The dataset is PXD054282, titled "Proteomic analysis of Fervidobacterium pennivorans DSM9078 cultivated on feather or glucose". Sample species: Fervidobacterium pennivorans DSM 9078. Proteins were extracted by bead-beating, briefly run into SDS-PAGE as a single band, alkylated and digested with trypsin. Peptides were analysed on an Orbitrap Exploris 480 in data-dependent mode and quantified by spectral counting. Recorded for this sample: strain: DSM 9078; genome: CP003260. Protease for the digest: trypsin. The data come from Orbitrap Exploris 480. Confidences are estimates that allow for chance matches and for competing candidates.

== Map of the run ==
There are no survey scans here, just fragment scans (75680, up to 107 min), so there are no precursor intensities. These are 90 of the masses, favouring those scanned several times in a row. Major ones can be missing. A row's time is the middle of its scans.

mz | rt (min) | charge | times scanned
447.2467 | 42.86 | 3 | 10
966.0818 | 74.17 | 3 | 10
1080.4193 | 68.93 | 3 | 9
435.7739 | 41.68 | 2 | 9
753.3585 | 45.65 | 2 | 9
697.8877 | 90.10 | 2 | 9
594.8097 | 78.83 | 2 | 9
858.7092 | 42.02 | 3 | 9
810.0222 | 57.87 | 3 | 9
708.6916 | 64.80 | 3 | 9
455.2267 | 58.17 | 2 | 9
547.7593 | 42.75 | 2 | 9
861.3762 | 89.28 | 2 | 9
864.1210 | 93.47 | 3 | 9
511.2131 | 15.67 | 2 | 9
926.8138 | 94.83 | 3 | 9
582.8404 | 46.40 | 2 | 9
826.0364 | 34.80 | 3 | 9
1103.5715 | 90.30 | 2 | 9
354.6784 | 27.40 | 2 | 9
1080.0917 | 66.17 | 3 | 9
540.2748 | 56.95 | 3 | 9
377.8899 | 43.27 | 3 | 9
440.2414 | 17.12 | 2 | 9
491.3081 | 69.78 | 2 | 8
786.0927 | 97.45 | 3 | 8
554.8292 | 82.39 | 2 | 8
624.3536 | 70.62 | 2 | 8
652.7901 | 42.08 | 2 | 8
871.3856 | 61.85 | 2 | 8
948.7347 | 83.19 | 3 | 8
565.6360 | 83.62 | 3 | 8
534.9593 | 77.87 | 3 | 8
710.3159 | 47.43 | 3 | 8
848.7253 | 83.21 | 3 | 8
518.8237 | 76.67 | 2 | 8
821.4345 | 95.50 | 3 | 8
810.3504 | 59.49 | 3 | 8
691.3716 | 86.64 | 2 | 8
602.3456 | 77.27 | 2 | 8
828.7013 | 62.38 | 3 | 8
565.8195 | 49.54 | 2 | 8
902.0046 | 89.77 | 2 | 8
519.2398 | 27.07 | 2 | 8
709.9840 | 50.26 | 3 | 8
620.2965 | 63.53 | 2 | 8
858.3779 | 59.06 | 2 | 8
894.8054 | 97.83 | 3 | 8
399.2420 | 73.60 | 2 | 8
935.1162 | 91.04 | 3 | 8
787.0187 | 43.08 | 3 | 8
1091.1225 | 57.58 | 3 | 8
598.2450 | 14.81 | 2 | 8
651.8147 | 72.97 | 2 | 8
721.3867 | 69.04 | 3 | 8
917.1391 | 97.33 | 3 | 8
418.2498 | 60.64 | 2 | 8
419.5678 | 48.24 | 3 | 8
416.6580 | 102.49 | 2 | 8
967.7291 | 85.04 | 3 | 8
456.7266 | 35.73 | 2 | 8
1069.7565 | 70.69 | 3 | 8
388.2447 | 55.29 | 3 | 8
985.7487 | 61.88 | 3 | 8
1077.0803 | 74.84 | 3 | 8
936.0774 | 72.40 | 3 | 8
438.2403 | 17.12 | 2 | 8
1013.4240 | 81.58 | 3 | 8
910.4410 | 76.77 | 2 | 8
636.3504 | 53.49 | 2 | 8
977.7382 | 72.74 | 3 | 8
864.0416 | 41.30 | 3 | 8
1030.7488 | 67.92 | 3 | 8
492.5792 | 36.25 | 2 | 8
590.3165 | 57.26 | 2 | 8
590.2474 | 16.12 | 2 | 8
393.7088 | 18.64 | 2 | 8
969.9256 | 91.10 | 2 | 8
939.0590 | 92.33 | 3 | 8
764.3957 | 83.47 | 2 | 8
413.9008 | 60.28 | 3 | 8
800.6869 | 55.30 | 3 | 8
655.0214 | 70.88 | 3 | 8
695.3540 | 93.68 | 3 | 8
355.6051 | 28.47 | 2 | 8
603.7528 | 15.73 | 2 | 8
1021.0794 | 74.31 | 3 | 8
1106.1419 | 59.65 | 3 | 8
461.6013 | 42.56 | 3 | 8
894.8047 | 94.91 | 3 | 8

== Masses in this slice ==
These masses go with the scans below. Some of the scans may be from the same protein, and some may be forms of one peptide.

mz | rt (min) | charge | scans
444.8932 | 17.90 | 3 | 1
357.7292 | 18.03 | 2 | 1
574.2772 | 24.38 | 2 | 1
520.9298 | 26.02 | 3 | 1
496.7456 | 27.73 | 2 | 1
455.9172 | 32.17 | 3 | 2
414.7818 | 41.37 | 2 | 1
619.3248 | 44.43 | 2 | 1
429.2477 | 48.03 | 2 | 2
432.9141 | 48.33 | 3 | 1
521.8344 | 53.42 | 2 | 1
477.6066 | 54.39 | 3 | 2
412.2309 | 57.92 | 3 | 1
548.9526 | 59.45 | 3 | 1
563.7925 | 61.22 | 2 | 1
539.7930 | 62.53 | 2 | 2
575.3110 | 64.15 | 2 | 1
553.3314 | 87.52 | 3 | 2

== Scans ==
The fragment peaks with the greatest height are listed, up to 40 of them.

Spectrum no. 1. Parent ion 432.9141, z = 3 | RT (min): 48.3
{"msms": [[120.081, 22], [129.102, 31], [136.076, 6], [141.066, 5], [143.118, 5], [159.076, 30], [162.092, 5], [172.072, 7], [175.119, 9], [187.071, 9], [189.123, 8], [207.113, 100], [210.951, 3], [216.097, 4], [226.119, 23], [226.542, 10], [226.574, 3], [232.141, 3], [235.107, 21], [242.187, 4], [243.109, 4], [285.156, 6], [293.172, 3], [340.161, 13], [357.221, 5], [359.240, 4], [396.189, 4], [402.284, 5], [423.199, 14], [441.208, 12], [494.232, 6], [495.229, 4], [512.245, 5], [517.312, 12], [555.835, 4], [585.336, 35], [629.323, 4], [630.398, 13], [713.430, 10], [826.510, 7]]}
Best candidate: DAGNILKPELAR
Conf.: very strong, 99%
Alternatives: none in contention
Source protein: ATPase with chaperone activity, ATP-binding subunit (Ferpe_0227, H9UA35)
Interpreted peaks:
y(5): 585.34
a(2): 159.08
y(6): 713.43
y(1): 175.12
b(2): 187.07
y(7): 826.51
internal GNI: 285.16
y(6) 2+: 357.22
y(10) 2+: 555.84
a(3): 216.10
internal AGN: 243.11
y(3): 359.24
y(5) 2+: 293.17

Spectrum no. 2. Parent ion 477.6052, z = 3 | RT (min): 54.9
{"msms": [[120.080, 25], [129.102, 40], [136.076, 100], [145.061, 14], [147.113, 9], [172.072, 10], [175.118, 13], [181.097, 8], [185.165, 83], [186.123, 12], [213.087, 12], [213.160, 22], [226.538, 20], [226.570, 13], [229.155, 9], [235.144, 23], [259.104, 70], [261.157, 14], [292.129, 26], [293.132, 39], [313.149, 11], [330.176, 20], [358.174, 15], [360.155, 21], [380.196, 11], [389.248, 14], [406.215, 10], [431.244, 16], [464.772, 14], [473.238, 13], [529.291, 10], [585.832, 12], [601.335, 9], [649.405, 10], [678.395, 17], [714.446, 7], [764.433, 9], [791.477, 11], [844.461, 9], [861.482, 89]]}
Best candidate: IVSGNVPDFLKNK
Conf.: very strong, 99%
Alternatives: none in contention
Source protein: ATPase with chaperone activity, ATP-binding subunit (Ferpe_0227, H9UA35)
Interpreted peaks:
y(7): 861.48
a(2): 185.17
internal SGN: 259.10
y(1)-H2O: 129.10
immonium F: 120.08
b(2): 213.16
internal PDF: 360.16
y(7) 2+: 431.24
internal VSGN: 358.17
y(3): 389.25
y(2): 261.16
internal PDFL: 473.24
b(11) 2+: 585.83
y(9)-NH3 2+: 529.29
y(5): 649.41
y(7)-NH3: 844.46
y(1): 147.11
internal PDFLK: 601.34
y(6): 764.43

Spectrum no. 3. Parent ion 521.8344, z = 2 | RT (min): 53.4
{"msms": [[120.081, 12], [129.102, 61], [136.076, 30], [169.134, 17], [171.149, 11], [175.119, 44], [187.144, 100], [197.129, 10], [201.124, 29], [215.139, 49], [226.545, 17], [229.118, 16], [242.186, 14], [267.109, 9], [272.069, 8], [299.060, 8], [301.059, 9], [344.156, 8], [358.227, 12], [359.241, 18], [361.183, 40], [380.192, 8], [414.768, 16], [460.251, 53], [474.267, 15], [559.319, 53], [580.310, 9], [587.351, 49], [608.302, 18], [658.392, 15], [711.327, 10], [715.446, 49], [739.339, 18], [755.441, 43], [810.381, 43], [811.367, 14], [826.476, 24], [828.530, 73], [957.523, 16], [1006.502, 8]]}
Best candidate: TILKLDLAR
Conf.: very strong, 99%
Alternatives: none in contention
Source protein: ATPase with chaperone activity, ATP-binding subunit (Ferpe_0227, H9UA35)
Interpreted peaks:
a(2): 187.14
y(7): 828.53
y(6): 715.45
y(5): 587.35
b(2): 215.14
y(1): 175.12
y(3): 359.24
y(7) 2+: 414.77
y(4): 474.27
internal LK: 242.19
y(6) 2+: 358.23
b(2)-H2O: 197.13
Probably co-isolated: VEIEHMAPVVVGER, charge 3, m/z 522.28; its peaks: b(2) 229.12, y(3) 361.18, y(4) 460.25, y(5) 559.32, b(5) 608.30, y(6) 658.39, b(6) 739.34, y(7) 755.44, b(7) 810.38, y(8) 826.48, y(9) 957.52, b(9) 1006.50

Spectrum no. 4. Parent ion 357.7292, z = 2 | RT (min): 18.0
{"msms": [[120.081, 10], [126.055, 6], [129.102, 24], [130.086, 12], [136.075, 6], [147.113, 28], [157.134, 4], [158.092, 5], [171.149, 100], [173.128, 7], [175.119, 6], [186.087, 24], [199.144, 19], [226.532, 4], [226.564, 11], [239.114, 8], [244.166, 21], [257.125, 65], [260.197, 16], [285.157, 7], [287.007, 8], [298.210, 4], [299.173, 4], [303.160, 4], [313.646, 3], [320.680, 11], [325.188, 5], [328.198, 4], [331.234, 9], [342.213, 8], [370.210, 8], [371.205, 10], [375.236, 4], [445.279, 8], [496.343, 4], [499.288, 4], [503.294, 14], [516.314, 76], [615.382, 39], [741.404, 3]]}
Best candidate: VVANAIK
Conf.: very strong, 99%
Alternatives: none in contention
Source protein: ATPase with chaperone activity, ATP-binding subunit (Ferpe_0227, H9UA35)
Interpreted peaks:
a(2): 171.15
y(5): 516.31
internal ANA: 257.13
y(6): 615.38
y(1): 147.11
internal AN: 186.09
y(1)-H2O: 129.10
b(2): 199.14
y(2): 260.20
y(1)-NH3: 130.09
y(3): 331.23
y(4): 445.28
internal ANAI: 370.21
internal VAN: 285.16
internal AN-CO: 158.09
y(5)-NH3: 499.29
internal NAI: 299.17

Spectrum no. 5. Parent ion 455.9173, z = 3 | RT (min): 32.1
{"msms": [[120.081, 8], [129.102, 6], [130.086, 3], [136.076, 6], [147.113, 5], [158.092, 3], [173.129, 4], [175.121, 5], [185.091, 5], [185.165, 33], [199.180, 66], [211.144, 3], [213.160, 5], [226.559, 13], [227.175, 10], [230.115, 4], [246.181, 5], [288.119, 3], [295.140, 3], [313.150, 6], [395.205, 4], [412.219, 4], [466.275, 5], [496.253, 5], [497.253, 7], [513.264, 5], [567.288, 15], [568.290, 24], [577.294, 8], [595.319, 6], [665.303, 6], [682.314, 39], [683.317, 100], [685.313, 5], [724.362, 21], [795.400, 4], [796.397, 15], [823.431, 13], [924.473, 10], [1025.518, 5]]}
Best candidate: VIGATTVEEYRK
Conf.: very strong, 99%
Alternatives: none in contention
Source protein: ATPase with chaperone activity, ATP-binding subunit (Ferpe_0227, H9UA35)
Interpreted peaks:
a(2): 185.17
y(10)-H2O 2+: 568.29
y(5): 724.36
y(6): 823.43
y(7): 924.47
y(10) 2+: 577.29
y(4): 595.32
immonium Y: 136.08
y(1)-H2O: 129.10
y(8) 2+: 513.26
y(8): 1025.52
y(1): 147.11
y(3): 466.28
b(2): 213.16
y(6) 2+: 412.22
internal GAT: 230.12
y(1)-NH3: 130.09
Probably co-isolated: LIDATYGR, charge 2, m/z 454.75; its peaks: b(2) 227.18, y(3) 395.21, y(4) 496.25, y(5) 567.29, y(6) 682.31, y(7) 795.40

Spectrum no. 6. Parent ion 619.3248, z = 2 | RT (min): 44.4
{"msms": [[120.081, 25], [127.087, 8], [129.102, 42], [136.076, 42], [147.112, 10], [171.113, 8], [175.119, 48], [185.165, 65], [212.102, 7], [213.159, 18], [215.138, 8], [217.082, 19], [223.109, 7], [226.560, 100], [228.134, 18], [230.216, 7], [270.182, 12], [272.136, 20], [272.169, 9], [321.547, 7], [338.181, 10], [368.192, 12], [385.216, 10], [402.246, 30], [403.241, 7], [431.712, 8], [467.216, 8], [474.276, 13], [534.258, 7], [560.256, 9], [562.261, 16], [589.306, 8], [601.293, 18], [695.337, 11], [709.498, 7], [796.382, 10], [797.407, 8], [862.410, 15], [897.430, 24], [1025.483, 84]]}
Relative to scan 5, this peptide measures about 128.10 Da lighter. The peaks in common include that scan's b(2). Shifted by that mass: that scan's y(3) to 338.18 (y(2) here), y(6) to 695.34 (y(5) here), y(7) to 796.38 (y(6) here), y(8) to 897.43 (y(7) here).
Best candidate: VIGATTVEEYR
Conf.: very strong, 99%
Alternatives: none in contention
Source protein: ATPase with chaperone activity, ATP-binding subunit (Ferpe_0227, H9UA35)
Interpreted peaks:
y(9): 1025.48
a(2): 185.17
y(1): 175.12
immonium Y: 136.08
y(7): 897.43
b(2): 213.16
b(3): 270.18
y(5): 695.34
y(6): 796.38
y(2): 338.18
internal IG: 171.11

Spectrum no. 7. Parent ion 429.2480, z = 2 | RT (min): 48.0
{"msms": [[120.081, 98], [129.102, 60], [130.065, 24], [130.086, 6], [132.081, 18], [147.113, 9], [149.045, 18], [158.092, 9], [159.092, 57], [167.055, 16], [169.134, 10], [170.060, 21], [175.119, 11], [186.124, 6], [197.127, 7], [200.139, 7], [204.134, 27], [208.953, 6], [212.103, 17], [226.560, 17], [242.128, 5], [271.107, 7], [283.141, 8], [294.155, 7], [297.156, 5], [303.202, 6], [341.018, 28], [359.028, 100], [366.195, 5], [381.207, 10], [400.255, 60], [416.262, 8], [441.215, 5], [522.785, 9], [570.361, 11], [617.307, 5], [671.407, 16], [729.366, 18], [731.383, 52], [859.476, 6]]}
Best candidate: WTGIPVGK
Conf.: very strong, 99%
Alternatives: none in contention
Source protein: ATPase with chaperone activity, ATP-binding subunit (Ferpe_0227, H9UA35)
Interpreted peaks:
y(1)-H2O: 129.10
y(4): 400.26
immonium W: 159.09
y(2): 204.13
y(7): 671.41
y(6): 570.36
y(1): 147.11
y(1)-NH3: 130.09
y(2)-H2O: 186.12
y(3): 303.20

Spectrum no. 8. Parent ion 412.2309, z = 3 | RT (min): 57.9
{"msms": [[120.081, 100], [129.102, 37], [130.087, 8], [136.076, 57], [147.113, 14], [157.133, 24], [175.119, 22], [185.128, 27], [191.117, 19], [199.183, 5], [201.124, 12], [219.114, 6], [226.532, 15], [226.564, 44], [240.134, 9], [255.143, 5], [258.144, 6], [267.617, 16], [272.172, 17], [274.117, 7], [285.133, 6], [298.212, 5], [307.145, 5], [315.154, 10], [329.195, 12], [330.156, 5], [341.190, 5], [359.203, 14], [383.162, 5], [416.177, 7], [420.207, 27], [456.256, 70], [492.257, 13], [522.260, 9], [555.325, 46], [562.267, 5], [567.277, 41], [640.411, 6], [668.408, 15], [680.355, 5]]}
Best candidate: RLADVLFGSEK
Conf.: very strong, 99%
Alternatives: none in contention
Source protein: ATPase with chaperone activity, ATP-binding subunit (Ferpe_0227, H9UA35)
Interpreted peaks:
immonium F: 120.08
b(4): 456.26
b(5): 555.33
y(5): 567.28
y(1)-H2O: 129.10
internal LA: 185.13
y(4): 420.21
internal LA-CO: 157.13
b(6): 668.41
y(1): 147.11
y(1)-NH3: 130.09
y(2)-H2O: 258.14
a(6): 640.41
y(6): 680.36

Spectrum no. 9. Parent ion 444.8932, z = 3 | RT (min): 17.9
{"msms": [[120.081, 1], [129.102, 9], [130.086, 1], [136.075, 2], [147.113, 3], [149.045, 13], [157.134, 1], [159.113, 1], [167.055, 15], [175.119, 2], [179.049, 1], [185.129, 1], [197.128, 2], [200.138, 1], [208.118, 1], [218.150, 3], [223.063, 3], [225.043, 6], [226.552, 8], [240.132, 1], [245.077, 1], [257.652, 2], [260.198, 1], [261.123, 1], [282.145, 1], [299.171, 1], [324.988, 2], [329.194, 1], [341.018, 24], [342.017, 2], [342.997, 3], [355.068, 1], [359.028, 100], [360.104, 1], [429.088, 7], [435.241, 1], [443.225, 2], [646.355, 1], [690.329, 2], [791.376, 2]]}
Best candidate: GKQEVTDEDIAK
Conf.: strong, 90%
Alternatives: none in contention
Source protein: ATPase with chaperone activity, ATP-binding subunit (Ferpe_0227, H9UA35)
Interpreted peaks:
y(1)-H2O: 129.10
y(1): 147.11
y(2): 218.15
y(7): 791.38
y(6): 690.33
b(4): 443.23
y(1)-NH3: 130.09
y(2)-H2O: 200.14

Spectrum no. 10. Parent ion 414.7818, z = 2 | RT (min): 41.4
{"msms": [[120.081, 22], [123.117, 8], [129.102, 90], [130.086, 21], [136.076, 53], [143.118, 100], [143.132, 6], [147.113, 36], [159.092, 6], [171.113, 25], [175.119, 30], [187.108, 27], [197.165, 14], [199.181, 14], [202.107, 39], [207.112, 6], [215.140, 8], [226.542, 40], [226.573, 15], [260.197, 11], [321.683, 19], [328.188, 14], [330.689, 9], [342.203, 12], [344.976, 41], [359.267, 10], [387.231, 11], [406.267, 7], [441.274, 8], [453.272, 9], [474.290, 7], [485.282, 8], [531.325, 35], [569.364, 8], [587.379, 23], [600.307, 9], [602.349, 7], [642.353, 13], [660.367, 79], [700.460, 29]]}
Best candidate: KLIDVLK
Conf.: very strong, 99%
Alternatives: none in contention
Source protein: ATPase with chaperone activity, ATP-binding subunit (Ferpe_0227, H9UA35)
Interpreted peaks:
y(1)-H2O: 129.10
y(1): 147.11
y(6): 700.46
y(5): 587.38
y(1)-NH3: 130.09
y(2): 260.20
y(3): 359.27
b(4)-NH3: 453.27
b(5): 569.36
prec-NH3 2+: 406.27
y(4): 474.29

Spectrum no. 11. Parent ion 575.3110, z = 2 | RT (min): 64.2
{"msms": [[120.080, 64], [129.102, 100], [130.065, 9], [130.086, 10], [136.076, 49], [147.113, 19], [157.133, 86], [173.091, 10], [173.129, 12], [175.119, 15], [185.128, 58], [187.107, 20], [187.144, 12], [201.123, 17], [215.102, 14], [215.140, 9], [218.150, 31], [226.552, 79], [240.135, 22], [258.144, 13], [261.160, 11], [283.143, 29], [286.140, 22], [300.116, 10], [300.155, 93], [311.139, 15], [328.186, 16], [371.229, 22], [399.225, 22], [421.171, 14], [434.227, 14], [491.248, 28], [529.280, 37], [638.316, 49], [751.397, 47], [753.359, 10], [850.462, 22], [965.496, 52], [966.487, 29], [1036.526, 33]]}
Best candidate: LADVLFGSEKA
Conf.: very strong, 99%
Alternatives: none in contention
Source protein: ATPase with chaperone activity, ATP-binding subunit (Ferpe_0227, H9UA35)
Interpreted peaks:
b(3): 300.16
a(2): 157.13
immonium F: 120.08
b(2): 185.13
y(9): 965.50
y(6): 638.32
y(7): 751.40
y(10): 1036.53
y(2): 218.15
y(5): 491.25
y(8): 850.46
b(4): 399.23
a(4): 371.23
internal ADV: 286.14
internal EK-H2O: 240.14
internal DV-CO: 187.11
y(2)-NH3: 201.12
internal DVL: 328.19
internal FGSE: 421.17
y(4): 434.23
internal DV: 215.10
internal EK: 258.14
internal LF: 261.16

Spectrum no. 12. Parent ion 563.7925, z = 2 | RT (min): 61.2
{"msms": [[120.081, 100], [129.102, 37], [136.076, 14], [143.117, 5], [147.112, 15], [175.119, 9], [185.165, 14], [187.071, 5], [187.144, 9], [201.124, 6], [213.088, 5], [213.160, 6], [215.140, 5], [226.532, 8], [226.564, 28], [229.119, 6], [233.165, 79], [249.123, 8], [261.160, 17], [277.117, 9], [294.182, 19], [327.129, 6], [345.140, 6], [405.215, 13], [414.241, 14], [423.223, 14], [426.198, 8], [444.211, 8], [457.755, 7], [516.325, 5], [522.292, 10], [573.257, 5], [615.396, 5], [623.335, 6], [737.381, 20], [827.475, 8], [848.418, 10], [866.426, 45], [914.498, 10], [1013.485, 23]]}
Best candidate: LFENTVEFK
Conf.: very strong, 99%
Alternatives: none in contention
Source protein: ATPase with chaperone activity, ATP-binding subunit (Ferpe_0227, H9UA35)
Interpreted peaks:
immonium F: 120.08
a(2): 233.17
y(7): 866.43
y(1)-H2O: 129.10
y(8): 1013.49
y(6): 737.38
y(2): 294.18
b(2): 261.16
y(1): 147.11
y(3): 423.22
y(3)-H2O: 405.22
y(4): 522.29
y(7)-H2O: 848.42
internal FE: 277.12
internal FE-CO: 249.12
internal ENTV: 444.21
y(5): 623.34
internal VE: 229.12
internal ENT-H2O: 327.13
internal ENT: 345.14
internal TV: 201.12

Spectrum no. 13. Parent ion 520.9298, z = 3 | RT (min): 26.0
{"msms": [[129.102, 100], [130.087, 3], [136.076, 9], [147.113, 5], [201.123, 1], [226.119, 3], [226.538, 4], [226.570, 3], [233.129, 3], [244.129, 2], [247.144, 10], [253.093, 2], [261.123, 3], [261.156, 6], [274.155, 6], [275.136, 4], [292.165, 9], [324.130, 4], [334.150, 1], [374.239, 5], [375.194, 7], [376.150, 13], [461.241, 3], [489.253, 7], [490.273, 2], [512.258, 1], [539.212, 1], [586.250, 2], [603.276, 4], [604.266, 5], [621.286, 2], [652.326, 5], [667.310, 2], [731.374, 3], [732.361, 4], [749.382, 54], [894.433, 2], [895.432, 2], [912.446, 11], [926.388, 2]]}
Best candidate: IDGKQEVTDEDIAK
Conf.: weak, 60%
Alternatives: none in contention
Source protein: ATPase with chaperone activity, ATP-binding subunit (Ferpe_0227, H9UA35), if the peptide is right
Interpreted peaks:
y(1)-H2O: 129.10
y(1): 147.11
y(1)-NH3: 130.09
a(2): 201.12

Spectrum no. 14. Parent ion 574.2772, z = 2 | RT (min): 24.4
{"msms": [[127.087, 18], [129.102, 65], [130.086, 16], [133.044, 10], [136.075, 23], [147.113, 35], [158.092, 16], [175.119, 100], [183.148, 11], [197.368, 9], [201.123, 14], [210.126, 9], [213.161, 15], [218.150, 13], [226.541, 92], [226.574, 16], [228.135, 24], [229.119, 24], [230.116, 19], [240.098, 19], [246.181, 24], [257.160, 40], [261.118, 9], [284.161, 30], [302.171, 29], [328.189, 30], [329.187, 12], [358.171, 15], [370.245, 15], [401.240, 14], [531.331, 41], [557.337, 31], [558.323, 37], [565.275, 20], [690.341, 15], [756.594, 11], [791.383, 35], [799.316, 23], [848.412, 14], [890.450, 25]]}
Relative to scan 9, the neutral mass is about 185.12 Da lighter. Recurring here: that scan's y(1), y(2), y(6) and y(7).
Best candidate: QEVTDEDIAK
Conf.: very strong, 99%
Alternatives: none in contention
Source protein: ATPase with chaperone activity, ATP-binding subunit (Ferpe_0227, H9UA35)
Interpreted peaks:
y(1)-H2O: 129.10
y(1): 147.11
y(7): 791.38
y(8): 890.45
b(7)-H2O: 799.32
prec-H2O 2+: 565.28
b(2)-H2O: 240.10
a(2): 230.12
y(1)-NH3: 130.09
y(6): 690.34
y(2)-NH3: 201.12
y(2): 218.15
a(3): 329.19

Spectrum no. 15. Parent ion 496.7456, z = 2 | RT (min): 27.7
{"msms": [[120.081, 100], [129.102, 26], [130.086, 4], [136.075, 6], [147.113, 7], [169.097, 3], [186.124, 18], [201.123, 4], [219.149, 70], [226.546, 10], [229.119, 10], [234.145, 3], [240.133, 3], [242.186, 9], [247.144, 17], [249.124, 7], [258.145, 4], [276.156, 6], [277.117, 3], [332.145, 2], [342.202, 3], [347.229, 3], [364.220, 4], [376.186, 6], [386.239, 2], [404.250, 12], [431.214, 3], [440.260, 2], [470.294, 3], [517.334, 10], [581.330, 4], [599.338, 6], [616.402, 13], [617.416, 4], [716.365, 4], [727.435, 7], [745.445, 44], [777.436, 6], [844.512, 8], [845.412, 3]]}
Best candidate: FEEFHGVK
Conf.: very strong, 99%
Alternatives: none in contention
Source protein: ATPase with chaperone activity, ATP-binding subunit (Ferpe_0227, H9UA35)
Interpreted peaks:
immonium F: 120.08
y(1)-H2O: 129.10
a(2): 249.12
y(1): 147.11
y(6): 716.37
y(1)-NH3: 130.09
b(2): 277.12
y(7): 845.41
y(4): 440.26
Probably co-isolated: FVEVIKEK, charge 2, m/z 496.29; its peaks: b(2) 247.14, y(2) 276.16, b(3) 376.19, y(3) 404.25, y(4) 517.33, y(5) 616.40, y(6) 745.45, y(7) 844.51

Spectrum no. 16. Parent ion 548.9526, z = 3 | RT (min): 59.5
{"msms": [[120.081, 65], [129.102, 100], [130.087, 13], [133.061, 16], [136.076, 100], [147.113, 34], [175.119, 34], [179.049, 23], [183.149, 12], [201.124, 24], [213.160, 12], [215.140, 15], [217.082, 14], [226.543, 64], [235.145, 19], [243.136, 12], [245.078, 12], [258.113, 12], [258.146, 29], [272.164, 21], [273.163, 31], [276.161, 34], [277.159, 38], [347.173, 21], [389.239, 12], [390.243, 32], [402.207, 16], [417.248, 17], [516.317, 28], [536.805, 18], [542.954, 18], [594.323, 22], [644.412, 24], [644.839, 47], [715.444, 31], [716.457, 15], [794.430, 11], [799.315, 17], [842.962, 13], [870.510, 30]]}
Best candidate: QEVTDEDIAKVIER
Conf.: very strong, 99%
Alternatives: none in contention
Source protein: ATPase with chaperone activity, ATP-binding subunit (Ferpe_0227, H9UA35)
Interpreted peaks:
y(11) 2+: 644.84
y(1): 175.12
y(6): 715.44
y(4): 516.32
y(5): 644.41
y(10) 2+: 594.32
y(9) 2+: 536.81
prec-H2O 3+: 542.95
y(3): 417.25
b(7)-H2O: 799.32
b(2): 258.11

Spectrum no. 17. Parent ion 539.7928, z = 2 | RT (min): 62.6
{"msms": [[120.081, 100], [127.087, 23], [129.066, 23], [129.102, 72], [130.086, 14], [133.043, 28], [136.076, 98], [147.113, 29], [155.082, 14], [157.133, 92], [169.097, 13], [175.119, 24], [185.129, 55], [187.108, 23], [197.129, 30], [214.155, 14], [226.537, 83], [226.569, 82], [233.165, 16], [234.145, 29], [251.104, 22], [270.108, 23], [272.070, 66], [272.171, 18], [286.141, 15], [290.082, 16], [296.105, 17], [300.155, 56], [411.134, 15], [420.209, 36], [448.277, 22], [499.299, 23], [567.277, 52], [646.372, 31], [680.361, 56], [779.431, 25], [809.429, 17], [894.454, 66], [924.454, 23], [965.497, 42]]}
Relative to scan 11, the neutral mass is about 71.04 Da lighter. Recurring here: that scan's b(2) and b(3). Shifted by that mass: that scan's y(2) to 147.11 (y(1) here), y(5) to 420.21 (y(4) here), y(6) to 567.28 (y(5) here), y(7) to 680.36 (y(6) here), y(8) to 779.43 (y(7) here).
Best candidate: LADVLFGSEK
Conf.: very strong, 99%
Alternatives: none in contention
Source protein: ATPase with chaperone activity, ATP-binding subunit (Ferpe_0227, H9UA35)
Interpreted peaks:
immonium F: 120.08
a(2): 157.13
y(1)-H2O: 129.10
y(8): 894.45
y(6): 680.36
b(3): 300.16
b(2): 185.13
y(5): 567.28
y(9): 965.50
y(4): 420.21
y(1): 147.11
y(7): 779.43
internal ADV: 286.14
y(1)-NH3: 130.09

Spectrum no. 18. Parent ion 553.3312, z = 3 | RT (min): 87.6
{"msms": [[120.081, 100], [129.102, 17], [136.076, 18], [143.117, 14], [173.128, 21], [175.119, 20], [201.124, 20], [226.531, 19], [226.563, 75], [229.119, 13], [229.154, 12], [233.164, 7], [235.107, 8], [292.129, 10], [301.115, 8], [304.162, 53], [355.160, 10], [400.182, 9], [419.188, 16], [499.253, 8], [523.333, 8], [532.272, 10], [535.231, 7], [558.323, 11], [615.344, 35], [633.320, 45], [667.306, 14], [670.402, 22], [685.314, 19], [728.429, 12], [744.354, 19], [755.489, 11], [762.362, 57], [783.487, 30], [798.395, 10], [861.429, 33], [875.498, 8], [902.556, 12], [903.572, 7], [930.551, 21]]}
Best candidate: RPLGVFLFLGPTGVGK
Conf.: strong, 90%
Alternatives: none in contention
Source protein: ATPase with chaperone activity, ATP-binding subunit (Ferpe_0227, H9UA35)
Interpreted peaks:
immonium F: 120.08
internal GVF: 304.16
y(7): 615.34
b(7): 783.49
b(6): 670.40
b(8): 930.55
b(3)-H2O 2+: 175.12
y(1)-H2O: 129.10
y(8): 728.43
a(8): 902.56
a(7): 755.49
y(6): 558.32
y(9): 875.50
b(5): 523.33

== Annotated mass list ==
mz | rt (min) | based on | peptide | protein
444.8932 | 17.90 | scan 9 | GKQEVTDEDIAK | ATPase with chaperone activity, ATP-binding subunit (H9UA35)
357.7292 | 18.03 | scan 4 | VVANAIK | ATPase with chaperone activity, ATP-binding subunit (H9UA35)
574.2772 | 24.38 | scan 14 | QEVTDEDIAK | ATPase with chaperone activity, ATP-binding subunit (H9UA35)
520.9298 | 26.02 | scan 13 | IDGKQEVTDEDIAK (uncertain) | ATPase with chaperone activity, ATP-binding subunit (H9UA35), if the peptide is right
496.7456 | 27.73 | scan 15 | FEEFHGVK | ATPase with chaperone activity, ATP-binding subunit (H9UA35)
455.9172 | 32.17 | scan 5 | VIGATTVEEYRK | ATPase with chaperone activity, ATP-binding subunit (H9UA35)
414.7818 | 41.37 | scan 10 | KLIDVLK | ATPase with chaperone activity, ATP-binding subunit (H9UA35)
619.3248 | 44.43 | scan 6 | VIGATTVEEYR | ATPase with chaperone activity, ATP-binding subunit (H9UA35)
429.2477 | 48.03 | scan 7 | WTGIPVGK | ATPase with chaperone activity, ATP-binding subunit (H9UA35)
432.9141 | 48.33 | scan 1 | DAGNILKPELAR | ATPase with chaperone activity, ATP-binding subunit (H9UA35)
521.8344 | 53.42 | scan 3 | TILKLDLAR | ATPase with chaperone activity, ATP-binding subunit (H9UA35)
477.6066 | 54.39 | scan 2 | IVSGNVPDFLKNK | ATPase with chaperone activity, ATP-binding subunit (H9UA35)
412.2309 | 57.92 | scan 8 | RLADVLFGSEK | ATPase with chaperone activity, ATP-binding subunit (H9UA35)
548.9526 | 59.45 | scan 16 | QEVTDEDIAKVIER | ATPase with chaperone activity, ATP-binding subunit (H9UA35)
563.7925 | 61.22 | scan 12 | LFENTVEFK | ATPase with chaperone activity, ATP-binding subunit (H9UA35)
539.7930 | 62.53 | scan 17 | LADVLFGSEK | ATPase with chaperone activity, ATP-binding subunit (H9UA35)
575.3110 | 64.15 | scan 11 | LADVLFGSEKA | ATPase with chaperone activity, ATP-binding subunit (H9UA35)
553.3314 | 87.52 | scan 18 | RPLGVFLFLGPTGVGK | ATPase with chaperone activity, ATP-binding subunit (H9UA35)

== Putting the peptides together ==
- Scans 1, 2, 3, 4, 5, 6, 7, 8, 9, 10, 11, 12, 14, 15, 16, 17 and 18: 17 peptides of ATPase with chaperone activity, ATP-binding subunit (Ferpe_0227, H9UA35). These scans cover residues 226-247, 264-270, 296-307, 312-323, 359-366, 407-430, 459-465, 476-491, 497-508 and 700-708 of its 739 residues. Scan 13 may belong here too.